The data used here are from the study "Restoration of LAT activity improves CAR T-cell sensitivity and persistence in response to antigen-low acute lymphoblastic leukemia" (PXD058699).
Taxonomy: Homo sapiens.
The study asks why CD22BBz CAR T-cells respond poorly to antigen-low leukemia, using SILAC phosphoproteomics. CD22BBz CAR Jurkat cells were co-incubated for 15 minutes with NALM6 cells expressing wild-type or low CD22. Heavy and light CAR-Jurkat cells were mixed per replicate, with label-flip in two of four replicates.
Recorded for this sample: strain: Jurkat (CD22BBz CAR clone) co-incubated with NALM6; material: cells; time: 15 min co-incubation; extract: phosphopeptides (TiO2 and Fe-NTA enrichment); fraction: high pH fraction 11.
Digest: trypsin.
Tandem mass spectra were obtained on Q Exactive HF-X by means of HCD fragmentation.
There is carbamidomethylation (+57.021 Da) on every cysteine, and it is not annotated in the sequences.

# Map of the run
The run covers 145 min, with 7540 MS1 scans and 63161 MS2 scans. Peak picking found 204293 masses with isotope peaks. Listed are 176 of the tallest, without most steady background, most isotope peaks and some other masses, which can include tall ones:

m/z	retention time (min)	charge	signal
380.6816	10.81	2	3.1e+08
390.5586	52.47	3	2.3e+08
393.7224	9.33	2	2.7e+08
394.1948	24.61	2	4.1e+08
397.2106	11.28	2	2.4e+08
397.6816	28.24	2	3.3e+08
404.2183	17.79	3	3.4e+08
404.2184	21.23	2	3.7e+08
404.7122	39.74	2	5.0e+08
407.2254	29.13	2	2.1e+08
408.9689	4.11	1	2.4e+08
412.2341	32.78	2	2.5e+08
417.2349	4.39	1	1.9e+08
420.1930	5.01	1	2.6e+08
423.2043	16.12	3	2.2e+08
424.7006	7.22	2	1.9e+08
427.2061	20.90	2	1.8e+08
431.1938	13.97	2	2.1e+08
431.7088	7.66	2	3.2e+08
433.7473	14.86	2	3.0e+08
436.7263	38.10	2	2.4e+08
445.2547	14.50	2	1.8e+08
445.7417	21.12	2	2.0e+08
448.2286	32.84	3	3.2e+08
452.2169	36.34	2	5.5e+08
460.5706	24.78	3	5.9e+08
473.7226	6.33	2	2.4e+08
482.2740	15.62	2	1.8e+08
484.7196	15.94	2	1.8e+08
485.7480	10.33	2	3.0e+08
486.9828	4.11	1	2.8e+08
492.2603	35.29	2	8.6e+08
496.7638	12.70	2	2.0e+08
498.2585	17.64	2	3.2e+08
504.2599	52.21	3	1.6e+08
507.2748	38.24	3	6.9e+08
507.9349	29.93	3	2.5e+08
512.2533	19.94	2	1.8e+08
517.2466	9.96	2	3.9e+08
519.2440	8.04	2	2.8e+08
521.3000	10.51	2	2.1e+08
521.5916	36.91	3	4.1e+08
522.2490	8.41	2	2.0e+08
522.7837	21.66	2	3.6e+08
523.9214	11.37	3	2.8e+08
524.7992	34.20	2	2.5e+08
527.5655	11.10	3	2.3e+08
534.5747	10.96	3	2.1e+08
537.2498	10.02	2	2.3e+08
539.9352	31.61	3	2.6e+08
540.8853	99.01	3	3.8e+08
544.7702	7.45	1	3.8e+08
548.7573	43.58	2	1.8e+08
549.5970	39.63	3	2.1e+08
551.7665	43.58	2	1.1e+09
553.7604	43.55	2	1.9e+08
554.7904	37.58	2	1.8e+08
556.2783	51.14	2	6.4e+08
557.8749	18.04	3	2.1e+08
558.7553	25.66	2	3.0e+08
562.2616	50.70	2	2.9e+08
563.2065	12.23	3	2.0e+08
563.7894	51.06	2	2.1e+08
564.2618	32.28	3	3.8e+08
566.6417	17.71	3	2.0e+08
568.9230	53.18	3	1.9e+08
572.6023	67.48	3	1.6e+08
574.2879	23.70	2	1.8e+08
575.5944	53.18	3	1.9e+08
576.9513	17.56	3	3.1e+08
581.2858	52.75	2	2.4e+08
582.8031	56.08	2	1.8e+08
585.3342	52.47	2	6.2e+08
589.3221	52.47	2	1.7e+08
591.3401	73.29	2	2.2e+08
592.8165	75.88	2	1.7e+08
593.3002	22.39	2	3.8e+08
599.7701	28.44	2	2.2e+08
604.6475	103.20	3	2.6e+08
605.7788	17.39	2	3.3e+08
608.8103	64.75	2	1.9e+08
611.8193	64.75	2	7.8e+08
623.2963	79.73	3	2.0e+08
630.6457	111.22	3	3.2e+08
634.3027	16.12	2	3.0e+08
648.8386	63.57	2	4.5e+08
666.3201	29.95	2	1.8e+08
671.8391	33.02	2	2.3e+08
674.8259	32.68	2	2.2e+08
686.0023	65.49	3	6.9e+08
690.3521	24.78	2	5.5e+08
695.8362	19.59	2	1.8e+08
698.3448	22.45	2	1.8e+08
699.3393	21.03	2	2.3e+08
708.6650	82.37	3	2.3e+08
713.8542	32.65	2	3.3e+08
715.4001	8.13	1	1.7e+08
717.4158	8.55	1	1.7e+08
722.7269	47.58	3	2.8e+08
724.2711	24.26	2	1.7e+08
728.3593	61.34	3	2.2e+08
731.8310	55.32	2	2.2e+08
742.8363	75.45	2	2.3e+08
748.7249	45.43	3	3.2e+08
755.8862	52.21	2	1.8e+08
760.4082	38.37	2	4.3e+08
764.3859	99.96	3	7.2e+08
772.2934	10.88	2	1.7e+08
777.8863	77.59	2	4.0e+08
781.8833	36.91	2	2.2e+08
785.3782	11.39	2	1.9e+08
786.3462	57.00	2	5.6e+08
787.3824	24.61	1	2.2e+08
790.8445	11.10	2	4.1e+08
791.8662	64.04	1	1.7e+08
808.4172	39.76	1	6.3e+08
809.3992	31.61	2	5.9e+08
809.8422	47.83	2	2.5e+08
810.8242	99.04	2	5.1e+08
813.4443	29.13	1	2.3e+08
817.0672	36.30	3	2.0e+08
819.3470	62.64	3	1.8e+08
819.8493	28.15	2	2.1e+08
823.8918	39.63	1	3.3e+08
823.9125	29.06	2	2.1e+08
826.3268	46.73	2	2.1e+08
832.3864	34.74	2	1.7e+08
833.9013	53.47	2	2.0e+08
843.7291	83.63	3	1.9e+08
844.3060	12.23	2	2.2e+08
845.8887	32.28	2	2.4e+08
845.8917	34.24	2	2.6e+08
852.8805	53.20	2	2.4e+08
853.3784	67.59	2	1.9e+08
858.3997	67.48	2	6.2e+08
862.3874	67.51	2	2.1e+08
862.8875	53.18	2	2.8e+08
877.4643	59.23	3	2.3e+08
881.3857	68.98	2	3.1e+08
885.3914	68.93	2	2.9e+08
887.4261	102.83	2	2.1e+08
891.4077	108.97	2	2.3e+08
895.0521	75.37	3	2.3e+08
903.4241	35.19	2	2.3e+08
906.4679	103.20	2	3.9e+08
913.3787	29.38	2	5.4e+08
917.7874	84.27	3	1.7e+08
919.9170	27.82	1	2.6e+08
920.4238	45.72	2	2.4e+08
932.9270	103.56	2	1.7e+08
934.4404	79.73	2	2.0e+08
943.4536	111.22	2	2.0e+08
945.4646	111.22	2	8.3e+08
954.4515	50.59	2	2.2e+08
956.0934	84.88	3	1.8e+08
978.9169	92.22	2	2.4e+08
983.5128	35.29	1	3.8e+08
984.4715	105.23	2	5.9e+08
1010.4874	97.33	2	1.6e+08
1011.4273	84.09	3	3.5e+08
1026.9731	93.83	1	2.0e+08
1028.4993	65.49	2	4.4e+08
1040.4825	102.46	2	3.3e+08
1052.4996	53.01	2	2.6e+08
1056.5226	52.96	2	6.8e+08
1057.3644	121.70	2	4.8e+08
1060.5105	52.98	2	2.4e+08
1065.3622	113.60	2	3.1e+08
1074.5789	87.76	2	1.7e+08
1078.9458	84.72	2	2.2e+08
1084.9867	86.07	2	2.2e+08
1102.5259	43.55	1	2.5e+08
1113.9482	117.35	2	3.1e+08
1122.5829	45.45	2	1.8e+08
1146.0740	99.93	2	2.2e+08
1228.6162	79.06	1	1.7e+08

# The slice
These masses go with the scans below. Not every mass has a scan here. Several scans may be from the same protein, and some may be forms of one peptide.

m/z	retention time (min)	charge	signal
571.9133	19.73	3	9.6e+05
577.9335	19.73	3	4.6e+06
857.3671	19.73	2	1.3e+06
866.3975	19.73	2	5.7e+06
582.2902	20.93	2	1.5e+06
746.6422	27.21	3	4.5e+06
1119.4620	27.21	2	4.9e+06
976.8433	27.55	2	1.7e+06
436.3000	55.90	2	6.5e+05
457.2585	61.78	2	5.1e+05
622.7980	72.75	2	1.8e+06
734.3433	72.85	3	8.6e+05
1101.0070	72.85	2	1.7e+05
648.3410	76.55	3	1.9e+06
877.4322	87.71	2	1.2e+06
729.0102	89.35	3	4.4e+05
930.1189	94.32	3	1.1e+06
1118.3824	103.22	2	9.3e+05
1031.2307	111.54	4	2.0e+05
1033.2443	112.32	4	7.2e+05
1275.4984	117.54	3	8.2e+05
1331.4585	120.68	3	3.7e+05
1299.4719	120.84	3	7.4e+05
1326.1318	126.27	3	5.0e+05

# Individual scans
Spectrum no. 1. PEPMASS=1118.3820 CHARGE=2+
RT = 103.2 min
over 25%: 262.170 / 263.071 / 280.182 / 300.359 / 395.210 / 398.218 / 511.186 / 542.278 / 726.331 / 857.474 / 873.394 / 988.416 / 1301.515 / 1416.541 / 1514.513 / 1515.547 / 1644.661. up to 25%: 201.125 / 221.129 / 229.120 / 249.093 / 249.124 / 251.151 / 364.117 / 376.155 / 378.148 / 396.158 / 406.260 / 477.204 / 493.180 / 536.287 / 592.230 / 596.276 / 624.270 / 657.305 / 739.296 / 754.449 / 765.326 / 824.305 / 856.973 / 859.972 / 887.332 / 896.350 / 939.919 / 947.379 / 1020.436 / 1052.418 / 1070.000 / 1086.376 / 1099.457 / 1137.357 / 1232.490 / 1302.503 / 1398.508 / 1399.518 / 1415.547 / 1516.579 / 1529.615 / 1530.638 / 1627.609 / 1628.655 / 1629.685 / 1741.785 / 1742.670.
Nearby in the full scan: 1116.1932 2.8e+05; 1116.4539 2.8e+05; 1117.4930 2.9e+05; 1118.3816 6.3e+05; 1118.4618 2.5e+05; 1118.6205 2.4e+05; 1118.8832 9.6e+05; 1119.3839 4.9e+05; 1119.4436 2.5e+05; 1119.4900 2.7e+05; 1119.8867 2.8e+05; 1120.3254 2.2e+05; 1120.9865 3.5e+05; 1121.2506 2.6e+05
Annotated peaks: 280.182 [y2+] | 395.210 [y3+] | 542.278 [y4+] | 657.305 [y5+] | 824.305 [y6+] | 249.124 [b2+] | 396.158 [b3+] | 511.186 [b4+] | 624.270 [b5+] | 739.296 [b6+] | 262.170 [y2-H2O+] | 726.331 [y6-H3PO4+] | 873.394 [y7-H3PO4+] | 988.416 [y8-H3PO4+] | 1232.490 [y10-H3PO4+] | 1514.513 [y12-H3PO4+] | 1627.609 [y13-H3PO4+] | 378.148 [b3-H2O+] | 493.180 [b4-H2O+] | 221.129 [a2+] | 596.276 [a5+] | 1086.376 [parent-CH4SO++] | 201.125 [internal DL-CO] | 229.120 [internal DL] | 249.093 [internal TM(+15.99)] | 263.071 [internal M(+15.99)D] | 364.117 [internal TM(+15.99)D] | 376.155 [internal M(+15.99)DL] | 477.204 [internal TM(+15.99)DL]
Plausible peptides: {"FTM(+15.99)DLDS(+79.97)DEDFS(+79.97)DFDEK(+4.03)": "99%"}
From: DNA topoisomerase 2-alpha (TOP2A, P11388)

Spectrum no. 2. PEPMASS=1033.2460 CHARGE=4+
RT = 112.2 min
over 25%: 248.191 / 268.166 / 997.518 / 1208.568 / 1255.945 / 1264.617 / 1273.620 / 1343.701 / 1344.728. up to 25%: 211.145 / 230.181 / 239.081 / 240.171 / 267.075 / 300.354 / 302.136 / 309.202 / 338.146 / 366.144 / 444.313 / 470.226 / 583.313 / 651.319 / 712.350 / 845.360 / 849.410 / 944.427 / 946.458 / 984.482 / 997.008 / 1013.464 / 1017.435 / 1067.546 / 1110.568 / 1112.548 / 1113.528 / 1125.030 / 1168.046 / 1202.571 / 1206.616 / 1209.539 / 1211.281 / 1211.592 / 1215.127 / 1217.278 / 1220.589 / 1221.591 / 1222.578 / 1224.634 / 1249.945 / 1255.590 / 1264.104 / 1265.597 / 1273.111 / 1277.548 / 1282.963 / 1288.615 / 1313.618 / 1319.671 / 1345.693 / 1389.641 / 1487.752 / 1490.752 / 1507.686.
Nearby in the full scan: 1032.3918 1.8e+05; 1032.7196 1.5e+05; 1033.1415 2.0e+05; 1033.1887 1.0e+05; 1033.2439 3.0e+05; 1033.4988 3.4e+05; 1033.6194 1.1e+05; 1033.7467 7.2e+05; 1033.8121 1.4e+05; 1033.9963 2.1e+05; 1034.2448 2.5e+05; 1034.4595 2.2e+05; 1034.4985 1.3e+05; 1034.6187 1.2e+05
Annotated peaks: 248.191 [y2+] | 444.313 [y4+] | 1343.701 [y12+] | 997.518 [y18++] | 1168.046 [y21++] | 1273.111 [y23++] | 267.075 [b2+] | 366.144 [b3+] | 230.181 [y2-H2O+] | 1264.104 [y23-H2O++] | 1345.693 [y26-H3PO4++] | 268.166 [b3-H3PO4+] | 470.226 [b5-H3PO4+] | 583.313 [b6-H3PO4+] | 712.350 [b7-H3PO4+] | 1487.752 [b15-H3PO4+] | 239.081 [a2+] | 338.146 [a3+] | 211.145 [internal PL] | 302.136 [internal VSD] | 1273.620 [y23++ 13C]
Plausible peptides: {"S(+79.97)VVSDLEADDVK(+4.03)GSVPLSSS(+79.97)PPATHFPDETEITNPVPK(+4.03)": "60%", "S(+79.97)VVSDLEADDVK(+4.03)GSVPLS(+79.97)SSPPATHFPDETEITNPVPK(+4.03)": "20%", "S(+79.97)VVSDLEADDVK(+4.03)GSVPLSS(+79.97)SPPATHFPDETEITNPVPK(+4.03)": "10%"}
Same sequence; the site is what is uncertain.
From: DNA topoisomerase 2-alpha (TOP2A, P11388)

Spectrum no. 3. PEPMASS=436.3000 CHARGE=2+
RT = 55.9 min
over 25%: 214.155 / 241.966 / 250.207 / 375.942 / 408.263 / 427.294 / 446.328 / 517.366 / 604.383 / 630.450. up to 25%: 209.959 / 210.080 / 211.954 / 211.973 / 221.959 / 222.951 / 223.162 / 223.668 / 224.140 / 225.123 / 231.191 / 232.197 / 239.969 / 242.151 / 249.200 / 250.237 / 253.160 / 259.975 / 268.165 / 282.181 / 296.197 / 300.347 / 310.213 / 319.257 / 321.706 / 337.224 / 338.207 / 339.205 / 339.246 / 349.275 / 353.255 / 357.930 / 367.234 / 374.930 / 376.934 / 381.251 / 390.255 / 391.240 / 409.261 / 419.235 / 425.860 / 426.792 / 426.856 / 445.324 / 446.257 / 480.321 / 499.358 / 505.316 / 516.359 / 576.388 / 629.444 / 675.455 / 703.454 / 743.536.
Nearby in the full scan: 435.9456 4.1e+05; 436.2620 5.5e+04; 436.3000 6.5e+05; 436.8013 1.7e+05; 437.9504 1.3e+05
Annotated peaks: 250.207 [y2+] | 349.275 [y3+] | 446.328 [y4+] | 223.668 [y4++] | 517.366 [y5+] | 630.450 [y6+] | 743.536 [y7+] | 242.151 [b2+] | 232.197 [y2-H2O+] | 224.140 [b2-H2O+] | 225.123 [b2-NH3+] | 337.224 [b3-H2O+] | 338.207 [b3-NH3+] | 408.263 [b4-H2O+] | 505.316 [b5-H2O+] | 604.383 [b6-H2O+] | 703.454 [b7-H2O+] | 214.155 [a2+] | 427.294 [parent-H2O++] | 268.165 [internal APV] | 282.181 [internal LAP] | 296.197 [internal PVV] | 367.234 [internal APVV] | 381.251 [internal LAPV]
Plausible peptides: {"QILAPVVK(+4.03)": "70%", "QLLAPVVK(+4.03)": "30%"}
These differ only by I and L, which have the same mass.
From: Ras GTPase-activating-like protein IQGAP1 (IQGAP1, P46940) (or a close relative)

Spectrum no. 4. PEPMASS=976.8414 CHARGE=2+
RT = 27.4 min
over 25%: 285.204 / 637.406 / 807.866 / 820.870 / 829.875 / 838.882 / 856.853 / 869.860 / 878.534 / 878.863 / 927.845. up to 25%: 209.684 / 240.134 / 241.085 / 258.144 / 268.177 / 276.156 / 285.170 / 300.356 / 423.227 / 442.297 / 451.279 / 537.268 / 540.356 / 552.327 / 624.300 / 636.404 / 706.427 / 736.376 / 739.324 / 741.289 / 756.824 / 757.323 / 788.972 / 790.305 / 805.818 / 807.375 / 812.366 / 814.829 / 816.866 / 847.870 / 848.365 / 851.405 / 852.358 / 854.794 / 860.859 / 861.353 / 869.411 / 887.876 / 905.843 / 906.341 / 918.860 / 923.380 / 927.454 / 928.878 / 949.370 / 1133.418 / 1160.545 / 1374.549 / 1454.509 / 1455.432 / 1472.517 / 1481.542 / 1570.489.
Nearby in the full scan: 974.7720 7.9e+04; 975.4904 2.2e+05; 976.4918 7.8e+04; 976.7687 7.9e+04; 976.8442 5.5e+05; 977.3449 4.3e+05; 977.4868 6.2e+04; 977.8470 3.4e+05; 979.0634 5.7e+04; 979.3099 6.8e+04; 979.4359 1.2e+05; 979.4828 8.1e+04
Annotated peaks: 276.156 [y2+] | 423.227 [y3+] | 537.268 [y4+] | 624.300 [y5+] | 739.324 [y6+] | 285.204 [b2+] | 258.144 [y2-H2O+] | 923.380 [y8-H3PO4+] | 1570.489 [y13-H3PO4+] | 268.177 [b2-NH3+] | 451.279 [b4-H3PO4+] | 552.327 [b5-H3PO4+] | 854.794 [b14-H3PO4++] | 927.845 [parent-H3PO4++]
Plausible peptides: {"RKPS(+79.97)TS(+79.97)DDS(+79.97)DSNFEK": "65%", "RKPST(+79.97)S(+79.97)DDS(+79.97)DSNFEK": "30%"}
Same sequence; the site is what is uncertain.
From: DNA topoisomerase 2-alpha (TOP2A, P11388)

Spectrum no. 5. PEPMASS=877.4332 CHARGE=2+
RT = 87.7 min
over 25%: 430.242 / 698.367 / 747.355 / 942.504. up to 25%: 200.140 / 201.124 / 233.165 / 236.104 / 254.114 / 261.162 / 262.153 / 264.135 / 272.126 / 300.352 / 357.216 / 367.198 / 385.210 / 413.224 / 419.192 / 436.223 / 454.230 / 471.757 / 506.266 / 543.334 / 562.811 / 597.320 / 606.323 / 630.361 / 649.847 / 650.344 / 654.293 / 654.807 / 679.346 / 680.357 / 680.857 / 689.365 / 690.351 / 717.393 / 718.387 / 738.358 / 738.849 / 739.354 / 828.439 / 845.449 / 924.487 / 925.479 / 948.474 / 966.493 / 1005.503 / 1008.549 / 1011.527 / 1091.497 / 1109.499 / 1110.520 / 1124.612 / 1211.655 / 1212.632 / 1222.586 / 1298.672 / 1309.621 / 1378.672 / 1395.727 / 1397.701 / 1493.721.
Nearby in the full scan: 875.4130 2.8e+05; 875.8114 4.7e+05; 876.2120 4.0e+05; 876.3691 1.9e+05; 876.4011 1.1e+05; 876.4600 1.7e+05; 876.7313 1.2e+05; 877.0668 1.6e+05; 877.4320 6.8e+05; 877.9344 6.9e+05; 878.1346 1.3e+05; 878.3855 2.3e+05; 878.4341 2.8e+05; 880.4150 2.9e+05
Annotated peaks: 262.153 [y2+] | 430.242 [y4+] | 543.334 [y5+] | 630.361 [y6+] | 717.393 [y7+] | 845.449 [y8+] | 942.504 [y9+] | 471.757 [y9++] | 1109.499 [y10+] | 1222.586 [y11+] | 1309.621 [y12+] | 1493.721 [y14+] | 747.355 [y14++] | 261.162 [b2+] | 924.487 [y9-H2O+] | 925.479 [y9-NH3+] | 1011.527 [y10-H3PO4+] | 1091.497 [y10-H2O+] | 506.266 [y10-H3PO4++] | 1124.612 [y11-H3PO4+] | 562.811 [y11-H3PO4++] | 1211.655 [y12-H3PO4+] | 606.323 [y12-H3PO4++] | 1298.672 [y13-H3PO4+] | 649.847 [y13-H3PO4++] | 1395.727 [y14-H3PO4+] | 698.367 [y14-H3PO4++] | 738.358 [y14-H2O++] | 738.849 [y14-NH3++] | 233.165 [a2+] | 828.439 [parent-H3PO4++] | 201.124 [internal SL] | 254.114 [internal PSS-H2O] | 272.126 [internal PSS] | 385.210 [internal LPSS] | 650.344 [y13-H3PO4++ 13C] | 739.354 [y14-NH3++ 13C]
Plausible peptides: {"FLPSSLS(+79.97)PQSSLPASR": "99%"}
From: PDZ and LIM domain protein 2 (PDLIM2, Q96JY6)

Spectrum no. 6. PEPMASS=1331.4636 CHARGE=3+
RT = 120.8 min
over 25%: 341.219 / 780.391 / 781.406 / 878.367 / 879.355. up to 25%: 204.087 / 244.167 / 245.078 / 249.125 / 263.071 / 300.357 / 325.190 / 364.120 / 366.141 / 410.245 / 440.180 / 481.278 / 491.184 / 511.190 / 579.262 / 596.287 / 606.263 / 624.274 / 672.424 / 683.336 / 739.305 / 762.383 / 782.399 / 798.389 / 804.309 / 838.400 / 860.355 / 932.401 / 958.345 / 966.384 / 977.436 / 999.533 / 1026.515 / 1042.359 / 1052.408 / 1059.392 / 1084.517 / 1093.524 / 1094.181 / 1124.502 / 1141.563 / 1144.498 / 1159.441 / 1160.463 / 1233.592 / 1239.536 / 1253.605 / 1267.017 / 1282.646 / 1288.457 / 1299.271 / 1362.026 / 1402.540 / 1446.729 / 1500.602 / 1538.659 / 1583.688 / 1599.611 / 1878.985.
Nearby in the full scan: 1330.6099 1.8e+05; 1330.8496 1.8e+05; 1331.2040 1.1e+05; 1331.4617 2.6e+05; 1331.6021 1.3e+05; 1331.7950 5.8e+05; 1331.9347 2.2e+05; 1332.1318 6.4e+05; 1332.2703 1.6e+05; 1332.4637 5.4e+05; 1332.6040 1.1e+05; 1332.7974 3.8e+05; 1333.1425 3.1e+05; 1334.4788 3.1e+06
Against scan 1, the neutral mass is about 1756.62 Da heavier. Recurring here: that scan's b2+, b4+, b5+ and b6+.
Annotated peaks: 244.167 [y2+] | 341.219 [y3+] | 579.262 [y5+] | 878.367 [y8+] | 977.436 [y9+] | 1124.502 [y10+] | 1239.536 [y11+] | 249.125 [b2+] | 511.190 [b4+] | 624.274 [b5+] | 739.305 [b6+] | 410.245 [y4-H3PO4+] | 491.184 [y4-NH3+] | 481.278 [y5-H3PO4+] | 683.336 [y7-H3PO4+] | 780.391 [y8-H3PO4+] | 860.355 [y8-H2O+] | 1026.515 [y10-H3PO4+] | 1141.563 [y11-H3PO4+] | 606.263 [b5-H2O+] | 1052.408 [b9-H3PO4+] | 245.078 [internal DE] | 263.071 [internal M(+15.99)D] | 364.120 [internal TM(+15.99)D]
Plausible peptides: {"FTM(+15.99)DLDS(+79.97)DEDFS(+79.97)DFDEKT(+79.97)DDEDFVPSDAS(+79.97)PPK": "55%"}
From: DNA topoisomerase 2-alpha (TOP2A, P11388), if the peptide is right

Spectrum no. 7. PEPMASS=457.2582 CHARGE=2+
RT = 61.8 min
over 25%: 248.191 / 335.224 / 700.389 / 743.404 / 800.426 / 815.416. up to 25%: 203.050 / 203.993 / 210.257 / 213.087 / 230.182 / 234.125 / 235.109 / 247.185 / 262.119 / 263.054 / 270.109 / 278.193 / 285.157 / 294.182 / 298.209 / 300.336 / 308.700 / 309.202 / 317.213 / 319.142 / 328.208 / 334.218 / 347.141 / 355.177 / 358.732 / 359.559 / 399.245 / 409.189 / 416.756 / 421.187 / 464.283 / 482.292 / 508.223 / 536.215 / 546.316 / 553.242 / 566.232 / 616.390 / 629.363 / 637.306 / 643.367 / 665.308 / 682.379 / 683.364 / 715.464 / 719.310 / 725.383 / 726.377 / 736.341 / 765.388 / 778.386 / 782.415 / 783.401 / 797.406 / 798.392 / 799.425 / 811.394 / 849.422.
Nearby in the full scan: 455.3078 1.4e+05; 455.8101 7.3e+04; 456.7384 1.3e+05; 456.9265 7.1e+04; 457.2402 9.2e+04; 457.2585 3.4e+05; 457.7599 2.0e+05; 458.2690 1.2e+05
Annotated peaks: 248.191 [y2+] | 335.224 [y3+] | 482.292 [y4+] | 629.363 [y5+] | 743.404 [y6+] | 800.426 [y7+] | 285.157 [b3+] | 230.182 [y2-H2O+] | 317.213 [y3-H2O+] | 464.283 [y4-H2O+] | 726.377 [y6-NH3+] | 782.415 [y7-H2O+] | 783.401 [y7-NH3+] | 234.125 [internal NF-CO] | 235.109 [internal FS] | 262.119 [internal NF] | 319.142 [internal GNF] | 409.189 [internal NFF]
Plausible peptides: {"LGNFFSPK(+4.03)": "99%"}
From: Ras GTPase-activating-like protein IQGAP1 (IQGAP1, P46940)

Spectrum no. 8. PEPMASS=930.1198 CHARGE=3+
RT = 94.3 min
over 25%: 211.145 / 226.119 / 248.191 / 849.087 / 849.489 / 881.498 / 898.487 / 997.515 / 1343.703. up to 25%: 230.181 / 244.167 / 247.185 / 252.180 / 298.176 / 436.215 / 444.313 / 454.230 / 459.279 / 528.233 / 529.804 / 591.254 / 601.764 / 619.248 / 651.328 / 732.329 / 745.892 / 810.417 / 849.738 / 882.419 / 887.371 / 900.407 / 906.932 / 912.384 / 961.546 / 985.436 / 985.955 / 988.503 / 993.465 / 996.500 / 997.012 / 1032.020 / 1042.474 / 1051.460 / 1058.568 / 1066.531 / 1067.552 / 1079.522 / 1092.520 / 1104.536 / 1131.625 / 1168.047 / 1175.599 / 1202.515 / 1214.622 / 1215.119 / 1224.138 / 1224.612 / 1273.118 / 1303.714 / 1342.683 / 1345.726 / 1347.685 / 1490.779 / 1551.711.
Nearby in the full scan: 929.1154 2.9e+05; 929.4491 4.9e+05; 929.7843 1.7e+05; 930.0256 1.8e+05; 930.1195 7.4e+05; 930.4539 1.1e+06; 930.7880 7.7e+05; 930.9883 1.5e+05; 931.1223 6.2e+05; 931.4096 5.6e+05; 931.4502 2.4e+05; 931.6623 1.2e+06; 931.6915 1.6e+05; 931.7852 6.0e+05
Annotated peaks: 248.191 [y2+] | 444.313 [y4+] | 1131.625 [y10+] | 1343.703 [y12+] | 1490.779 [y13+] | 745.892 [y13++] | 997.515 [y18++] | 1168.047 [y21++] | 1273.118 [y23++] | 230.181 [y2-H2O+] | 988.503 [y18-H2O++] | 1032.020 [y19-H3PO4++] | 1175.599 [y22-H3PO4++] | 1224.138 [y23-H3PO4++] | 226.119 [b3-H2O+] | 1042.474 [b11-H2O+] | 1347.685 [b14-H3PO4+] | 298.176 [internal PLS] | 651.328 [internal PPATHF]
Plausible peptides: {"GSVPLSSS(+79.97)PPATHFPDETEITNPVPK(+4.03)": "80%"}
From: DNA topoisomerase 2-alpha (TOP2A, P11388), if the peptide is right

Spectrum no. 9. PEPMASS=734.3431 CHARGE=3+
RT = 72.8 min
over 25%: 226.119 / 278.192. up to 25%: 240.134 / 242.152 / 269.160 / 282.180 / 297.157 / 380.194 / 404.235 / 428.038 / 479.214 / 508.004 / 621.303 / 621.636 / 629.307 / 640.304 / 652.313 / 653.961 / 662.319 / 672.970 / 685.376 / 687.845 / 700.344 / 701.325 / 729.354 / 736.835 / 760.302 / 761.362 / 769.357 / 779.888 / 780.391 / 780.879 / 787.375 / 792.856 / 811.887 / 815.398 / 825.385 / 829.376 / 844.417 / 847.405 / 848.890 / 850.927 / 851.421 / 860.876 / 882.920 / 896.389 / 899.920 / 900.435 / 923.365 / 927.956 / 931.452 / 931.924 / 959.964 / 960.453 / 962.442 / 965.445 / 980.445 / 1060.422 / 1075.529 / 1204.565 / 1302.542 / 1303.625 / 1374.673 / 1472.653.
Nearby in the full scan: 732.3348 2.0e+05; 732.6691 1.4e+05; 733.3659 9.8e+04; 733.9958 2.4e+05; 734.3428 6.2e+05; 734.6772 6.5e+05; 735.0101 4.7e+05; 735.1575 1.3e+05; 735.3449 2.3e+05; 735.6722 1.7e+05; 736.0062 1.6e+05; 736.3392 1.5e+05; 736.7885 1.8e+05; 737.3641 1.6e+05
Annotated peaks: 278.192 [y2+] | 760.302 [y6+] | 923.365 [y7+] | 1060.422 [y8+] | 1302.542 [y10+] | 701.325 [y11++] | 1472.653 [y12+] | 736.835 [y12++] | 860.876 [y14++] | 896.389 [y15++] | 931.924 [y16++] | 980.445 [y17++] | 653.961 [y17+++] | 672.970 [y18+++] | 242.152 [b3+] | 729.354 [b8+] | 404.235 [y4-H3PO4+] | 662.319 [y6-H3PO4+] | 825.385 [y7-H3PO4+] | 962.442 [y8-H3PO4+] | 1075.529 [y9-H3PO4+] | 1204.565 [y10-H3PO4+] | 1303.625 [y11-H3PO4+] | 652.313 [y11-H3PO4++] | 1374.673 [y12-H3PO4+] | 687.845 [y12-H3PO4++] | 761.362 [y13-H3PO4++] | 811.887 [y14-H3PO4++] | 847.405 [y15-H3PO4++] | 882.920 [y16-H3PO4++] | 931.452 [y17-H3PO4++] | 959.964 [y18-H3PO4++] | 226.119 [internal GPA] | 240.134 [internal PAA] | 297.157 [internal GPAA] | 380.194 [internal ELH]
Plausible peptides: {"ALGPAATM(+15.99)AVELHYEEGS(+79.97)PR(+6.02)": "99%"}
From: Phospholipid transfer protein C2CD2L (C2CD2L, O14523)

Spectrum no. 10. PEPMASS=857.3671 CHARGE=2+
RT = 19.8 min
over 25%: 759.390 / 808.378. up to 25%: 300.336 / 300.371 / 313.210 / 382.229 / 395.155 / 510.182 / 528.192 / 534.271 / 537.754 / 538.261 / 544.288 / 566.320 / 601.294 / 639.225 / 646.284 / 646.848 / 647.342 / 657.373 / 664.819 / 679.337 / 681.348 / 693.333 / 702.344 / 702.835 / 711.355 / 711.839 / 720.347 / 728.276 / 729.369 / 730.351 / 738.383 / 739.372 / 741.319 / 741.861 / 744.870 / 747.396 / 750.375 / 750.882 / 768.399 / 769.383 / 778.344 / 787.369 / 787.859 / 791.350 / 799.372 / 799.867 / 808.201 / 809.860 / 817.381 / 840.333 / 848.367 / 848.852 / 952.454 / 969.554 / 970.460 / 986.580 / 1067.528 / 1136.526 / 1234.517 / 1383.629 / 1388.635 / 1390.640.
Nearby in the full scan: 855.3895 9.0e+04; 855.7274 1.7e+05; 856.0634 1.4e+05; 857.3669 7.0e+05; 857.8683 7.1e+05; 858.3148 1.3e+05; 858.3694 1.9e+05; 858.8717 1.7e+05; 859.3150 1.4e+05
Annotated peaks: 544.288 [y6+] | 601.294 [y7+] | 729.369 [y8+] | 970.460 [y11+] | 1234.517 [y13+] | 313.210 [b2+] | 711.355 [y8-H2O+] | 799.372 [y9-NH3+] | 952.454 [y11-H2O+] | 1136.526 [y13-H3PO4+] | 382.229 [b3-H3PO4+] | 646.284 [b5-H3PO4+] | 808.378 [parent-H3PO4++] | 848.367 [parent-H2O++] | 848.852 [parent-NH3++]
Plausible peptides: {"RRS(+79.97)PS(+79.97)PGSQGPAGSGR": "85%"}
From: Isoform 4 of RNA polymerase II subunit A C-terminal domain phosphatase (CTDP1, Q9Y5B0-4)

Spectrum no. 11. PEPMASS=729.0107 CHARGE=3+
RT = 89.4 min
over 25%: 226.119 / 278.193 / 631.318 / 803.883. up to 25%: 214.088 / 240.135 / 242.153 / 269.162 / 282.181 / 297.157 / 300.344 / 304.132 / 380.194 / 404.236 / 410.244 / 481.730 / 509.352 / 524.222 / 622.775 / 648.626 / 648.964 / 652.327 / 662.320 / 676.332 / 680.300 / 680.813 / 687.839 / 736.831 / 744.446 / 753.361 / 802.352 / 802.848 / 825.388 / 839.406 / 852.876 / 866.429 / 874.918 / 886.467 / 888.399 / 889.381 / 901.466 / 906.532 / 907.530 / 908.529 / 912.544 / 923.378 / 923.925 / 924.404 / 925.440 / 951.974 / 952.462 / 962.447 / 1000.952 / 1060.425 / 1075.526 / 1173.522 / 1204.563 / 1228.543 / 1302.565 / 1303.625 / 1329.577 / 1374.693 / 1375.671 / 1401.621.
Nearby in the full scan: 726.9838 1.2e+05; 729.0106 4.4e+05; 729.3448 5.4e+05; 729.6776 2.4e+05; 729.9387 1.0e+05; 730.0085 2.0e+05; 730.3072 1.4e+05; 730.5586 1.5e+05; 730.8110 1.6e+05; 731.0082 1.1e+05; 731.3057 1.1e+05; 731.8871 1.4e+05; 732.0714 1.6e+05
Relative to scan 9, this peptide measures about 16.00 Da lighter. Shared peaks include scan 9's b3+, y2+, y7+, y8+, y10+ and y12++. Shifted by that mass, divided by the ion's charge: scan 9's y14++ to 852.876, y15++ to 888.399, y16++ to 923.925.
Annotated peaks: 278.193 [y2+] | 923.378 [y7+] | 1060.425 [y8+] | 1173.522 [y9+] | 1302.565 [y10+] | 1401.621 [y11+] | 736.831 [y12++] | 802.352 [y13++] | 852.876 [y14++] | 888.399 [y15++] | 923.925 [y16++] | 1000.952 [y18++] | 242.153 [b3+] | 410.244 [b5+] | 404.236 [y4-H3PO4+] | 662.320 [y6-H3PO4+] | 825.388 [y7-H3PO4+] | 962.447 [y8-H3PO4+] | 481.730 [y8-H3PO4++] | 1075.526 [y9-H3PO4+] | 1204.563 [y10-H3PO4+] | 1303.625 [y11-H3PO4+] | 652.327 [y11-H3PO4++] | 1374.693 [y12-H3PO4+] | 687.839 [y12-H3PO4++] | 753.361 [y13-H3PO4++] | 803.883 [y14-H3PO4++] | 839.406 [y15-H3PO4++] | 874.918 [y16-H3PO4++] | 951.974 [y18-H3PO4++] | 226.119 [internal GPA] | 240.135 [internal PAA] | 297.157 [internal GPAA] | 304.132 [internal ATM] | 380.194 [internal ELH] | 802.848 [y13++ 13C]
Plausible peptides: {"ALGPAATMAVELHYEEGS(+79.97)PR(+6.02)": "99%"}
From: Phospholipid transfer protein C2CD2L (C2CD2L, O14523)

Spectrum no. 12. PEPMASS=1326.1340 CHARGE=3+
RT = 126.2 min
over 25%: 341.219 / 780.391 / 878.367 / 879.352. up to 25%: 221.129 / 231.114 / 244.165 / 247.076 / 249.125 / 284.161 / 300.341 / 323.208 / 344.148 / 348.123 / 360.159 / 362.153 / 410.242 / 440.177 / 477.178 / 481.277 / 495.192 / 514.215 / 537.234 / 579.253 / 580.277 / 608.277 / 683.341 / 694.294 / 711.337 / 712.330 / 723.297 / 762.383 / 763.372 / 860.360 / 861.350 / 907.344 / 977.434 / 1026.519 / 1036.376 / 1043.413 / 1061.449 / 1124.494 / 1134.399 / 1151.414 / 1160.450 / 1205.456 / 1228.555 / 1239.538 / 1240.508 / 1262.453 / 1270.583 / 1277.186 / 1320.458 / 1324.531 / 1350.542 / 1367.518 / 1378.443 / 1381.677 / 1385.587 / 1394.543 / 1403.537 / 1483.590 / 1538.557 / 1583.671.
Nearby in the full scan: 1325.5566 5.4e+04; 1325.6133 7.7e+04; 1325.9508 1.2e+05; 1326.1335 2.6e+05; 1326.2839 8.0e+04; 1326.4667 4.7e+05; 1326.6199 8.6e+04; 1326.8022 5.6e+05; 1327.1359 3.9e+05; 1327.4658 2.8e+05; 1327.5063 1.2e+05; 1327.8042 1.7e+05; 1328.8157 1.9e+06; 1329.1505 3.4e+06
Annotated peaks: 244.165 [y2+] | 341.219 [y3+] | 579.253 [y5+] | 878.367 [y8+] | 977.434 [y9+] | 1124.494 [y10+] | 1239.538 [y11+] | 1483.590 [y13+] | 249.125 [b2+] | 495.192 [b4+] | 608.277 [b5+] | 723.297 [b6+] | 323.208 [y3-H2O+] | 410.242 [y4-H3PO4+] | 481.277 [y5-H3PO4+] | 683.341 [y7-H3PO4+] | 780.391 [y8-H3PO4+] | 860.360 [y8-H2O+] | 861.350 [y8-NH3+] | 1026.519 [y10-H3PO4+] | 1270.583 [y12-H3PO4+] | 231.114 [b2-H2O+] | 362.153 [b3-H2O+] | 477.178 [b4-H2O+] | 907.344 [b8-H3PO4+] | 1151.414 [b10-H3PO4+] | 1378.443 [b11-H2O+] | 221.129 [a2+] | 580.277 [a5+] | 1320.458 [parent-NH3+++] | 247.076 [internal MD] | 284.161 [internal VPS] | 344.148 [internal DLD] | 348.123 [internal TMD] | 360.159 [internal MDL]
Plausible peptides: {"FTMDLDS(+79.97)DEDFS(+79.97)DFDEKT(+79.97)DDEDFVPSDAS(+79.97)PPK": "70%"}
From: DNA topoisomerase 2-alpha (TOP2A, P11388), if the peptide is right

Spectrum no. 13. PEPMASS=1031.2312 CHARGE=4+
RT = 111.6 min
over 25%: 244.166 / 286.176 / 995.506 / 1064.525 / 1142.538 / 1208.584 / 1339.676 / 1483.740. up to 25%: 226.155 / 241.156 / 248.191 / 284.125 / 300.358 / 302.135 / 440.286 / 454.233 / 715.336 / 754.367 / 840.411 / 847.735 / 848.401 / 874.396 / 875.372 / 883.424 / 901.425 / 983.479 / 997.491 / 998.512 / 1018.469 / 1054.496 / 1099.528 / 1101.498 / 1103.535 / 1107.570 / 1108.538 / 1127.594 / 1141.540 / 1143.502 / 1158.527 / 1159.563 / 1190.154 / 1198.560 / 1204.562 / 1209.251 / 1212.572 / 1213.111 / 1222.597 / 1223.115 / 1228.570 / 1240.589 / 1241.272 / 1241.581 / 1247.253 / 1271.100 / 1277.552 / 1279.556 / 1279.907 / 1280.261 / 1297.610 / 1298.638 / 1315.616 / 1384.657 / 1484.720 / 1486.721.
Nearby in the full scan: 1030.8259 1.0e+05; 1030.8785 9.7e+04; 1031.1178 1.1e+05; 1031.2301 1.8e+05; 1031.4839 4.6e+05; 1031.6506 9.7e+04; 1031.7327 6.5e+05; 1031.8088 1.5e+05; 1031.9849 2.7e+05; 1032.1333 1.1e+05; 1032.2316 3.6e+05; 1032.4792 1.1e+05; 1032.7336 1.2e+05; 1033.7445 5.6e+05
Annotated peaks: 244.166 [y2+] | 440.286 [y4+] | 1127.594 [y10+] | 1339.676 [y12+] | 995.506 [y18++] | 1271.100 [y23++] | 847.735 [y23+++] | 286.176 [b3+] | 226.155 [y2-H2O+] | 1384.657 [b14-H3PO4+] | 1483.740 [b15-H3PO4+]
Plausible peptides: {"SVVS(+79.97)DLEADDVKGSVPLSSS(+79.97)PPATHFPDETEITNPVPK": "30%", "SVVSDLEADDVKGS(+79.97)VPLSSS(+79.97)PPATHFPDETEITNPVPK": "15%", "SVVS(+79.97)DLEADDVKGSVPLS(+79.97)SSPPATHFPDETEITNPVPK": "10%", "S(+79.97)VVSDLEADDVKGSVPLSSS(+79.97)PPATHFPDETEITNPVPK": "5%"}
Same sequence; the site is what is uncertain.
From: DNA topoisomerase 2-alpha (TOP2A, P11388), if the peptide is right

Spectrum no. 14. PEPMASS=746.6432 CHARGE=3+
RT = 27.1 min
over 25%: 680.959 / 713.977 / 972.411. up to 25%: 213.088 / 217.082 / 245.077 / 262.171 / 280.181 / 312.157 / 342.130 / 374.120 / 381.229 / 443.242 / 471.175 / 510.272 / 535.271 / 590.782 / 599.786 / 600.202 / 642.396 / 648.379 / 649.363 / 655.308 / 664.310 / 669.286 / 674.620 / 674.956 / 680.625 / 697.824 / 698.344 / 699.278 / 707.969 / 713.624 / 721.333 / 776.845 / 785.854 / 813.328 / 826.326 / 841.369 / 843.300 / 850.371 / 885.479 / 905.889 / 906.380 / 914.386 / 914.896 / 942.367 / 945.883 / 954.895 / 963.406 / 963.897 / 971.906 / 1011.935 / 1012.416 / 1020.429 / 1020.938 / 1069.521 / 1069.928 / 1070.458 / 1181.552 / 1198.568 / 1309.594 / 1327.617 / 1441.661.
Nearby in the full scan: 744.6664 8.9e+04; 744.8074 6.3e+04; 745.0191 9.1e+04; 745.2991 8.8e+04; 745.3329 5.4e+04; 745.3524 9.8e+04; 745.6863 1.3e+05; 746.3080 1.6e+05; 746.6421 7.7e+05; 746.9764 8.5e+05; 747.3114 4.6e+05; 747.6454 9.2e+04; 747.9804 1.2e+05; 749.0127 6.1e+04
Annotated peaks: 280.181 [y2+] | 381.229 [y3+] | 510.272 [y4+] | 642.396 [y5+] | 885.479 [y7+] | 443.242 [y7++] | 963.897 [y15++] | 1069.928 [y17++] | 713.624 [y17+++] | 312.157 [b3+] | 699.278 [b6+] | 813.328 [b7+] | 942.367 [b8+] | 262.171 [y2-H2O+] | 1069.521 [y9-H3PO4+] | 535.271 [y9-H3PO4++] | 1198.568 [y10-H3PO4+] | 599.786 [y10-H3PO4++] | 1327.617 [y11-H3PO4+] | 664.310 [y11-H3PO4++] | 1441.661 [y12-H3PO4+] | 721.333 [y12-H3PO4++] | 785.854 [y13-H3PO4++] | 826.326 [y13-NH3++] | 850.371 [y14-H3PO4++] | 914.896 [y15-H3PO4++] | 972.411 [y16-H3PO4++] | 1020.938 [y17-H3PO4++] | 713.977 [parent-H3PO4+++] | 213.088 [internal PD] | 217.082 [internal DE-CO] | 245.077 [internal DE] | 342.130 [internal PDE] | 374.120 [internal DEE] | 471.175 [internal PDEE]
Plausible peptides: {"VPDEEENEES(+79.97)DNEK(+4.03)ETEK(+4.03)": "99%"}
From: DNA topoisomerase 2-alpha (TOP2A, P11388)

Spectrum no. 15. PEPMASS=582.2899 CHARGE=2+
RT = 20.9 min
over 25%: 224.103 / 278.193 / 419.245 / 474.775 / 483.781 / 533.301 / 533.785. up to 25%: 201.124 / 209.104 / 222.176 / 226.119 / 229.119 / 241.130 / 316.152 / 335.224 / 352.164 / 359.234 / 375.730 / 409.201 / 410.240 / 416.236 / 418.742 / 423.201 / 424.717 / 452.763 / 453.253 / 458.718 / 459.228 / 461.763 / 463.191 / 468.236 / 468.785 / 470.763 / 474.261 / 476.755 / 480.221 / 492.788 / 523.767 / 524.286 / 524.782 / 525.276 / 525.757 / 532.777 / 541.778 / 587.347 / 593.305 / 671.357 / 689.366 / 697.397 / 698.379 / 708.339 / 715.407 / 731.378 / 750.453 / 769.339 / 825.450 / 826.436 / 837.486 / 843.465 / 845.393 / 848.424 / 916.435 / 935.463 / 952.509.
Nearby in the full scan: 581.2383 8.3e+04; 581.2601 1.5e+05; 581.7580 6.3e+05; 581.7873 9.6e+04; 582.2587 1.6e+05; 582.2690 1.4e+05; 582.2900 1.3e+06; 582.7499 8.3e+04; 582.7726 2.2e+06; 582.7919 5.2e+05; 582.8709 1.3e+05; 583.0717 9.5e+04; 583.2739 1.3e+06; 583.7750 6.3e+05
Annotated peaks: 335.224 [y3+] | 848.424 [y7+] | 424.717 [y7++] | 935.463 [y8+] | 468.236 [y8++] | 229.119 [b2+] | 316.152 [b3+] | 750.453 [y7-H3PO4+] | 375.730 [y7-H3PO4++] | 837.486 [y8-H3PO4+] | 419.245 [y8-H3PO4++] | 459.228 [y8-H2O++] | 952.509 [y9-H3PO4+] | 476.755 [y9-H3PO4++] | 731.378 [b7-H3PO4+] | 201.124 [a2+] | 533.301 [parent-H3PO4++]
Plausible peptides: {"LDSPSR(+6.02)S(+79.97)PSK(+4.03)": "45%", "LDSPS(+79.97)R(+6.02)SPSK(+4.03)": "15%"}
Same sequence; the site is what is uncertain.
From: Phospholipid transfer protein C2CD2L (C2CD2L, O14523), if the peptide is right

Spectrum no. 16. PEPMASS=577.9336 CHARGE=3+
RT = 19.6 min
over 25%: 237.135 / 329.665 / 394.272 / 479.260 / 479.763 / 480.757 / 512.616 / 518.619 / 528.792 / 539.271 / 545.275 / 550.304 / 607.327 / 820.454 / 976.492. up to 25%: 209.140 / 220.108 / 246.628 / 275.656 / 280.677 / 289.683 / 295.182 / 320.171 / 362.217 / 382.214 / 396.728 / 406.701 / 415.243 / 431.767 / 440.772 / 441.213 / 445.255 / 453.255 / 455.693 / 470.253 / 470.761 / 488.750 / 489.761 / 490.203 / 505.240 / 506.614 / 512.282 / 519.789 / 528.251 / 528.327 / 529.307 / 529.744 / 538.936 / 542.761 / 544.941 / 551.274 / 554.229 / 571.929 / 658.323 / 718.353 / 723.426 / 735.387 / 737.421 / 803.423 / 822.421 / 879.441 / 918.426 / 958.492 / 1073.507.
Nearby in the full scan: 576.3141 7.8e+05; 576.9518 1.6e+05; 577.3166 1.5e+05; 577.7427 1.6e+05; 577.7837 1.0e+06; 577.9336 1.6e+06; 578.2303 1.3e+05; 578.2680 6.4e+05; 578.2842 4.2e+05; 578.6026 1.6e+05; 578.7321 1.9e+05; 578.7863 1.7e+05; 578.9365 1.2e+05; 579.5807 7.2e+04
Annotated peaks: 382.214 [y4+] | 453.255 [y5+] | 550.304 [y6+] | 275.656 [y6++] | 607.327 [y7+] | 735.387 [y8+] | 822.421 [y9+] | 879.441 [y10+] | 976.492 [y11+] | 488.750 [y11++] | 246.628 [b3++] | 455.693 [b7++] | 718.353 [y8-NH3+] | 958.492 [y11-H2O+] | 394.272 [b3-H3PO4+] | 658.323 [b5-H3PO4+] | 329.665 [b5-H3PO4++] | 406.701 [b7-H3PO4++] | 490.203 [b8-H2O++] | 554.229 [b9-H2O++] | 542.761 [b10-H3PO4++] | 545.275 [parent-H3PO4+++] | 571.929 [parent-H2O+++]
Plausible peptides: {"R(+6.02)R(+6.02)S(+79.97)PS(+79.97)PGSQGPAGSGR(+6.02)": "99%"}
From: Isoform 4 of RNA polymerase II subunit A C-terminal domain phosphatase (CTDP1, Q9Y5B0-4)

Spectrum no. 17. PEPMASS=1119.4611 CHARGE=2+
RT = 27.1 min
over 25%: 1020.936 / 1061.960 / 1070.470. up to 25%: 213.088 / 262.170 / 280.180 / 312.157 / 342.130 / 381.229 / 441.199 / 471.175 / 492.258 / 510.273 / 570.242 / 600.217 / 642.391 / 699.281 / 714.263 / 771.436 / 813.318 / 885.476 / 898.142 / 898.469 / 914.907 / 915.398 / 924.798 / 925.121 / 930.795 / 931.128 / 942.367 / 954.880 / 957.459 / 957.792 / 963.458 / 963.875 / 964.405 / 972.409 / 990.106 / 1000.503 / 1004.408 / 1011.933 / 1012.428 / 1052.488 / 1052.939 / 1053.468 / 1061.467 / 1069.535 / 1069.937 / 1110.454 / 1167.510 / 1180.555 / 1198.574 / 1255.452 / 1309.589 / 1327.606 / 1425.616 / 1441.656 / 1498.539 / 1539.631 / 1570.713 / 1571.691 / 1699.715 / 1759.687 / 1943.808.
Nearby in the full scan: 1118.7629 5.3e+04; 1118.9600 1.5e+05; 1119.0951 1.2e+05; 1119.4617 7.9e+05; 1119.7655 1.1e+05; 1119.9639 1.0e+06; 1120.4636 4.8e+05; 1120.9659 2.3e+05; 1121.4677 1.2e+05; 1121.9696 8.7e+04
The same neutral mass as scan 14, in a different charge state and at about the same time. Recurring here: that scan's b8+, y2+, y3+, y4+, y5+, y7+, y15++ and y17++.
Annotated peaks: 280.180 [y2+] | 381.229 [y3+] | 510.273 [y4+] | 642.391 [y5+] | 771.436 [y6+] | 885.476 [y7+] | 1000.503 [y8+] | 1167.510 [y9+] | 1539.631 [y12+] | 963.875 [y15++] | 1069.937 [y17++] | 312.157 [b3+] | 441.199 [b4+] | 570.242 [b5+] | 699.281 [b6+] | 813.318 [b7+] | 942.367 [b8+] | 262.170 [y2-H2O+] | 492.258 [y4-H2O+] | 1069.535 [y9-H3PO4+] | 1198.574 [y10-H3PO4+] | 1327.606 [y11-H3PO4+] | 1441.656 [y12-H3PO4+] | 1570.713 [y13-H3PO4+] | 914.907 [y15-H3PO4++] | 954.880 [y15-H2O++] | 1943.808 [y16-H3PO4+] | 972.409 [y16-H3PO4++] | 1020.936 [y17-H3PO4++] | 1255.452 [b11-H3PO4+] | 1498.539 [b13-H3PO4+] | 1759.687 [b15-H3PO4+] | 1070.470 [parent-H3PO4++] | 1110.454 [parent-H2O++] | 213.088 [internal PD] | 342.130 [internal PDE] | 471.175 [internal PDEE] | 600.217 [internal PDEEE] | 714.263 [internal PDEEEN]
Plausible peptides: {"VPDEEENEES(+79.97)DNEK(+4.03)ETEK(+4.03)": "99%"}
From: DNA topoisomerase 2-alpha (TOP2A, P11388)

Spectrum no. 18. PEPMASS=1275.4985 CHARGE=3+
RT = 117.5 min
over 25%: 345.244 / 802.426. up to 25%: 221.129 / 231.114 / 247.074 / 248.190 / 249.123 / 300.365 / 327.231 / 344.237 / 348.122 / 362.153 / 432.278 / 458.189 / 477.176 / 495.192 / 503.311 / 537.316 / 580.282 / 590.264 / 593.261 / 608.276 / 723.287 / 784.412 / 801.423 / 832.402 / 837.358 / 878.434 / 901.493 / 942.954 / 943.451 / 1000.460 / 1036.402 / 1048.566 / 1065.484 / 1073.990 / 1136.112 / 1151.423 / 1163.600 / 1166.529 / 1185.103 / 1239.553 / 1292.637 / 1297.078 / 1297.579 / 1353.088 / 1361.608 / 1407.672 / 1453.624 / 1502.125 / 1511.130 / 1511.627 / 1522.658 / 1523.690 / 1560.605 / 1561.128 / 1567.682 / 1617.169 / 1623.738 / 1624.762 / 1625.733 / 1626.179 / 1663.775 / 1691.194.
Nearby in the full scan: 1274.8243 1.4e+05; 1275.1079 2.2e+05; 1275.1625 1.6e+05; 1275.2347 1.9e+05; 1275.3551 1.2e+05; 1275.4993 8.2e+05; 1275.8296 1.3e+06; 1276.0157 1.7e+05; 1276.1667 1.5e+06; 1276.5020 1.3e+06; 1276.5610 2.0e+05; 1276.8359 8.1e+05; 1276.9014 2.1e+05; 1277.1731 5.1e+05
Annotated peaks: 248.190 [y2+] | 345.244 [y3+] | 432.278 [y4+] | 503.311 [y5+] | 802.426 [y8+] | 901.493 [y9+] | 1048.566 [y10+] | 1163.600 [y11+] | 1292.637 [y12+] | 1407.672 [y13+] | 1623.738 [y15+] | 878.434 [y16++] | 942.954 [y17++] | 1000.460 [y18++] | 1073.990 [y19++] | 249.123 [b2+] | 495.192 [b4+] | 608.276 [b5+] | 327.231 [y3-H2O+] | 784.412 [y8-H2O+] | 1065.484 [y19-NH3++] | 1239.553 [y22-H3PO4++] | 1297.078 [y23-H3PO4++] | 1361.608 [y24-H3PO4++] | 231.114 [b2-H2O+] | 362.153 [b3-H2O+] | 477.176 [b4-H2O+] | 590.264 [b5-H2O+] | 1036.402 [b9-H3PO4+] | 1151.423 [b10-H3PO4+] | 221.129 [a2+] | 580.282 [a5+] | 247.074 [internal MD] | 348.122 [internal TMD] | 458.189 [internal PSDAS] | 943.451 [y17++ 13C] | 1297.579 [y23-H3PO4++ 13C]
Plausible peptides: {"FTMDLDS(+79.97)DEDFS(+79.97)DFDEK(+4.03)TDDEDFVPSDASPPK(+4.03)": "98%"}
From: DNA topoisomerase 2-alpha (TOP2A, P11388)

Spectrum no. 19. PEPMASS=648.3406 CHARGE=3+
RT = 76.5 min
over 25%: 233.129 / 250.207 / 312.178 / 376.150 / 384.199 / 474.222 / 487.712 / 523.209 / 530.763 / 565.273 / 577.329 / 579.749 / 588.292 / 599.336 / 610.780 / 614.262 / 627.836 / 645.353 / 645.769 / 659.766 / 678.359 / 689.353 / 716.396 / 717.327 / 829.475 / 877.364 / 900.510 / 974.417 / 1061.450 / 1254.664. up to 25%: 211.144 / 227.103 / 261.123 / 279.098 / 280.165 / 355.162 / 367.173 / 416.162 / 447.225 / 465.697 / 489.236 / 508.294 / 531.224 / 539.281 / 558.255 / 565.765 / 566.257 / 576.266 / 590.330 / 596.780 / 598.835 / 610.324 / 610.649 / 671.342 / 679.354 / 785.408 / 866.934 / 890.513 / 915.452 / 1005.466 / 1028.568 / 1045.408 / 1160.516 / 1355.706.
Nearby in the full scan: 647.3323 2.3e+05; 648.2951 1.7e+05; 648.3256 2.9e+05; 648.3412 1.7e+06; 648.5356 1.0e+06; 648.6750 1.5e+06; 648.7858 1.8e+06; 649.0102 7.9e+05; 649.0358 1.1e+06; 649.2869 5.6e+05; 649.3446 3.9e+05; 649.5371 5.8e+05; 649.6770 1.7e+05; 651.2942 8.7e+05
Annotated peaks: 250.207 [y2+] | 508.294 [y4+] | 645.353 [y5+] | 716.396 [y6+] | 829.475 [y7+] | 900.510 [y8+] | 1028.568 [y9+] | 1254.664 [y11+] | 627.836 [y11++] | 1355.706 [y12+] | 678.359 [y12++] | 785.408 [y14++] | 866.934 [y15++] | 610.649 [y16+++] | 211.144 [b2+] | 489.236 [b4+] | 689.353 [b6+] | 915.452 [b8+] | 671.342 [b6-H2O+] | 355.162 [internal PEQ] | 376.150 [internal PYD] | 539.281 [internal PEQAL] | 576.266 [internal PYDVT] | 610.324 [internal PEQALA]
Plausible peptides: {"LPYDVTPEQALAHEEVK(+4.03)": "99%"}
From: Ras GTPase-activating-like protein IQGAP1 (IQGAP1, P46940)

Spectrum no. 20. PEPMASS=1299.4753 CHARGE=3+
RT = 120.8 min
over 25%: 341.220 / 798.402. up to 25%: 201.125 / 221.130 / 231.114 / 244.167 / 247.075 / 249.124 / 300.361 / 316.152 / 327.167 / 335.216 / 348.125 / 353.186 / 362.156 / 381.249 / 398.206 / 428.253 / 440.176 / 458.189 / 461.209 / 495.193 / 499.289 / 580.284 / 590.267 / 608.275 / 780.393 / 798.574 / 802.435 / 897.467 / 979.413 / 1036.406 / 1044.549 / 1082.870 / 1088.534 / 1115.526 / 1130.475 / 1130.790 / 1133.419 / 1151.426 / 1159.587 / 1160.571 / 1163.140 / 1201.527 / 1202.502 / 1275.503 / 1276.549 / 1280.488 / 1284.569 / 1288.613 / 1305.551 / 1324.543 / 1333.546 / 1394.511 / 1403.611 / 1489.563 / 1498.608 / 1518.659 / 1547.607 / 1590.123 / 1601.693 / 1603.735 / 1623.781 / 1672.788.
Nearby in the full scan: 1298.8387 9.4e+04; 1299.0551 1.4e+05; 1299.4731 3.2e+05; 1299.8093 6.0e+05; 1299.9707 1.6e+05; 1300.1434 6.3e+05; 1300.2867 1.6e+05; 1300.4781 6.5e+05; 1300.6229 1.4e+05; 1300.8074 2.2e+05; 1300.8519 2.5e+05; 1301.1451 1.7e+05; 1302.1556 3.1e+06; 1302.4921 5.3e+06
Against scan 18, this peptide measures about 71.93 Da heavier. Recurring here: that scan's b2+, b4+ and b5+.
Annotated peaks: 244.167 [y2+] | 341.220 [y3+] | 428.253 [y4+] | 499.289 [y5+] | 798.402 [y8+] | 897.467 [y9+] | 1044.549 [y10+] | 580.284 [y11++] | 1288.613 [y12+] | 1518.659 [y14+] | 249.124 [b2+] | 495.193 [b4+] | 608.275 [b5+] | 780.393 [y8-H2O+] | 1601.693 [y15-H3PO4+] | 231.114 [b2-H2O+] | 362.156 [b3-H2O+] | 590.267 [b5-H2O+] | 1151.426 [b10-H3PO4+] | 221.130 [a2+] | 247.075 [internal MD] | 348.125 [internal TMD] | 353.186 [internal ASPP] | 458.189 [internal PSDAS] | 461.209 [internal TMDL]
Plausible peptides: {"FTMDLDS(+79.97)DEDFS(+79.97)DFDEKT(+79.97)DDEDFVPSDASPPK": "75%"}
From: DNA topoisomerase 2-alpha (TOP2A, P11388), if the peptide is right

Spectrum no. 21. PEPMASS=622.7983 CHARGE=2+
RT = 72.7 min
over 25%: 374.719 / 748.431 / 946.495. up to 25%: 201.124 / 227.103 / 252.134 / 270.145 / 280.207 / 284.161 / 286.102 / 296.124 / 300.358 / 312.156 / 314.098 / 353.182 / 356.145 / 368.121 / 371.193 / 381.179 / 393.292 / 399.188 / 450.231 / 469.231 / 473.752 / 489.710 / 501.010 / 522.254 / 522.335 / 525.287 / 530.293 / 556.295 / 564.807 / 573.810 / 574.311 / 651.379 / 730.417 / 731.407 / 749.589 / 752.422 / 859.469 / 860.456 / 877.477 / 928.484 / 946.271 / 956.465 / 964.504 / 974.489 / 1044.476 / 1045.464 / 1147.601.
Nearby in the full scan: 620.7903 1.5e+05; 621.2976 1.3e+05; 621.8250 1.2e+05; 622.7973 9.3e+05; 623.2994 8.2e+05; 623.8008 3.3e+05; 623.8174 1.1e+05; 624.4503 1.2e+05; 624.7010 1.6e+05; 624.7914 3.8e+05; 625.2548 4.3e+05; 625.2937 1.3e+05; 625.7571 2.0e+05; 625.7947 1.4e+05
Annotated peaks: 280.207 [y2+] | 393.292 [y3+] | 522.335 [y4+] | 651.379 [y5+] | 748.431 [y6+] | 374.719 [y6++] | 877.477 [y7+] | 1044.476 [y8+] | 201.124 [b2+] | 368.121 [b3+] | 730.417 [y6-H2O+] | 731.407 [y6-NH3+] | 859.469 [y7-H2O+] | 946.495 [y8-H3PO4+] | 473.752 [y8-H3PO4++] | 530.293 [y9-H3PO4++] | 270.145 [b3-H3PO4+] | 399.188 [b4-H3PO4+] | 573.810 [parent-H3PO4++] | 227.103 [internal EP] | 356.145 [internal EPE] | 469.231 [internal PEEL] | 574.311 [parent-H3PO4++ 13C]
Plausible peptides: {"SLS(+79.97)EPEELVR(+6.02)": "99%"}
From: Protein FAM53A (FAM53A, Q6NSI3)

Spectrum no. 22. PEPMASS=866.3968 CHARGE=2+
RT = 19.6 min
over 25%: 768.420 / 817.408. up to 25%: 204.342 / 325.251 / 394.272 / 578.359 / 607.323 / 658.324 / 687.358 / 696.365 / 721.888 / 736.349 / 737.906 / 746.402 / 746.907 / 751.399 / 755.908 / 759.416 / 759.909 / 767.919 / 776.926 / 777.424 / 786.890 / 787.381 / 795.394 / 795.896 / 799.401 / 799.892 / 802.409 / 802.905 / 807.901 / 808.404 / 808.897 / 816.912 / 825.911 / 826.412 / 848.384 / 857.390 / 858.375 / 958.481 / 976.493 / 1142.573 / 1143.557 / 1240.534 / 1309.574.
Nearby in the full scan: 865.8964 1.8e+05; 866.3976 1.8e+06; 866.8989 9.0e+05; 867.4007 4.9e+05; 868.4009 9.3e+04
Annotated peaks: 607.323 [y7+] | 976.493 [y11+] | 1240.534 [y13+] | 325.251 [b2+] | 958.481 [y11-H2O+] | 1142.573 [y13-H3PO4+] | 1309.574 [y14-H3PO4+] | 736.349 [y15-H3PO4++] | 394.272 [b3-H3PO4+] | 658.324 [b5-H3PO4+] | 817.408 [parent-H3PO4++] | 857.390 [parent-H2O++]
Plausible peptides: {"R(+6.02)R(+6.02)S(+79.97)PS(+79.97)PGSQGPAGSGR(+6.02)": "85%"}
From: Isoform 4 of RNA polymerase II subunit A C-terminal domain phosphatase (CTDP1, Q9Y5B0-4)

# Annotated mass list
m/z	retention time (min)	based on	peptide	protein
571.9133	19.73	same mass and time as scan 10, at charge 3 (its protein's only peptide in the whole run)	RRS(+79.97)PS(+79.97)PGSQGPAGSGR	CTDP1 (rests on one peptide)
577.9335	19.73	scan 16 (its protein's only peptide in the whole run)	R(+6.02)R(+6.02)S(+79.97)PS(+79.97)PGSQGPAGSGR(+6.02)	CTDP1 (rests on one peptide)
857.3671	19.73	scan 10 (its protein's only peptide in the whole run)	RRS(+79.97)PS(+79.97)PGSQGPAGSGR	CTDP1 (rests on one peptide)
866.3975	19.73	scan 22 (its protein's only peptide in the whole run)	R(+6.02)R(+6.02)S(+79.97)PS(+79.97)PGSQGPAGSGR(+6.02)	CTDP1 (rests on one peptide)
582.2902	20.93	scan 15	LDSPSR(+6.02)S(+79.97)PSK(+4.03) (only a guess)	C2CD2L, if the peptide is right
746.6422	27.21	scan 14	VPDEEENEES(+79.97)DNEK(+4.03)ETEK(+4.03)	TOP2A
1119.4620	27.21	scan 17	VPDEEENEES(+79.97)DNEK(+4.03)ETEK(+4.03)	TOP2A
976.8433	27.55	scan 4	RKPS(+79.97)TS(+79.97)DDS(+79.97)DSNFEK (site uncertain)	TOP2A
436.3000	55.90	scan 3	QILAPVVK(+4.03) (I or L uncertain)	IQGAP1 (or a close relative)
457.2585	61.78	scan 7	LGNFFSPK(+4.03)	IQGAP1
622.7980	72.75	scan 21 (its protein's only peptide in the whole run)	SLS(+79.97)EPEELVR(+6.02)	FAM53A (rests on one peptide)
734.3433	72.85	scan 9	ALGPAATM(+15.99)AVELHYEEGS(+79.97)PR(+6.02)	C2CD2L
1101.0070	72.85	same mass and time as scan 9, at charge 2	ALGPAATM(+15.99)AVELHYEEGS(+79.97)PR(+6.02)	C2CD2L
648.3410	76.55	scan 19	LPYDVTPEQALAHEEVK(+4.03)	IQGAP1
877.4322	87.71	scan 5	FLPSSLS(+79.97)PQSSLPASR	PDLIM2
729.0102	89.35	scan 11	ALGPAATMAVELHYEEGS(+79.97)PR(+6.02)	C2CD2L
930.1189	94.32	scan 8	GSVPLSSS(+79.97)PPATHFPDETEITNPVPK(+4.03) (uncertain)	TOP2A, if the peptide is right
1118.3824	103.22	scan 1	FTM(+15.99)DLDS(+79.97)DEDFS(+79.97)DFDEK(+4.03)	TOP2A
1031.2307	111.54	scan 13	SVVS(+79.97)DLEADDVKGSVPLSSS(+79.97)PPATHFPDETEITNPVPK (only a guess)	TOP2A, if the peptide is right
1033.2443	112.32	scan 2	S(+79.97)VVSDLEADDVK(+4.03)GSVPLSSS(+79.97)PPATHFPDETEITNPVPK(+4.03) (site uncertain)	TOP2A
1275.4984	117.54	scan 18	FTMDLDS(+79.97)DEDFS(+79.97)DFDEK(+4.03)TDDEDFVPSDASPPK(+4.03)	TOP2A
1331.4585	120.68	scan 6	FTM(+15.99)DLDS(+79.97)DEDFS(+79.97)DFDEKT(+79.97)DDEDFVPSDAS(+79.97)PPK (uncertain)	TOP2A, if the peptide is right
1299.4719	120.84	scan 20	FTMDLDS(+79.97)DEDFS(+79.97)DFDEKT(+79.97)DDEDFVPSDASPPK (uncertain)	TOP2A, if the peptide is right
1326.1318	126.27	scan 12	FTMDLDS(+79.97)DEDFS(+79.97)DFDEKT(+79.97)DDEDFVPSDAS(+79.97)PPK (uncertain)	TOP2A, if the peptide is right

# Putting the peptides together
- Scans 1, 2, 4, 14, 17 and 18: 5 peptides of DNA topoisomerase 2-alpha (TOP2A, P11388). These scans cover residues 1097-1114, 1326-1357, 1374-1411 and 1466-1480 of its 1531 residues. Scans 6, 8, 12, 13 and 20 may belong here too.
- Scans 3, 7 and 19: 3 peptides of Ras GTPase-activating-like protein IQGAP1 (IQGAP1, P46940). These scans cover residues 81-88, 1070-1077 and 1112-1128 of its 1657 residues. 1 of the peptides could also come from a close relative.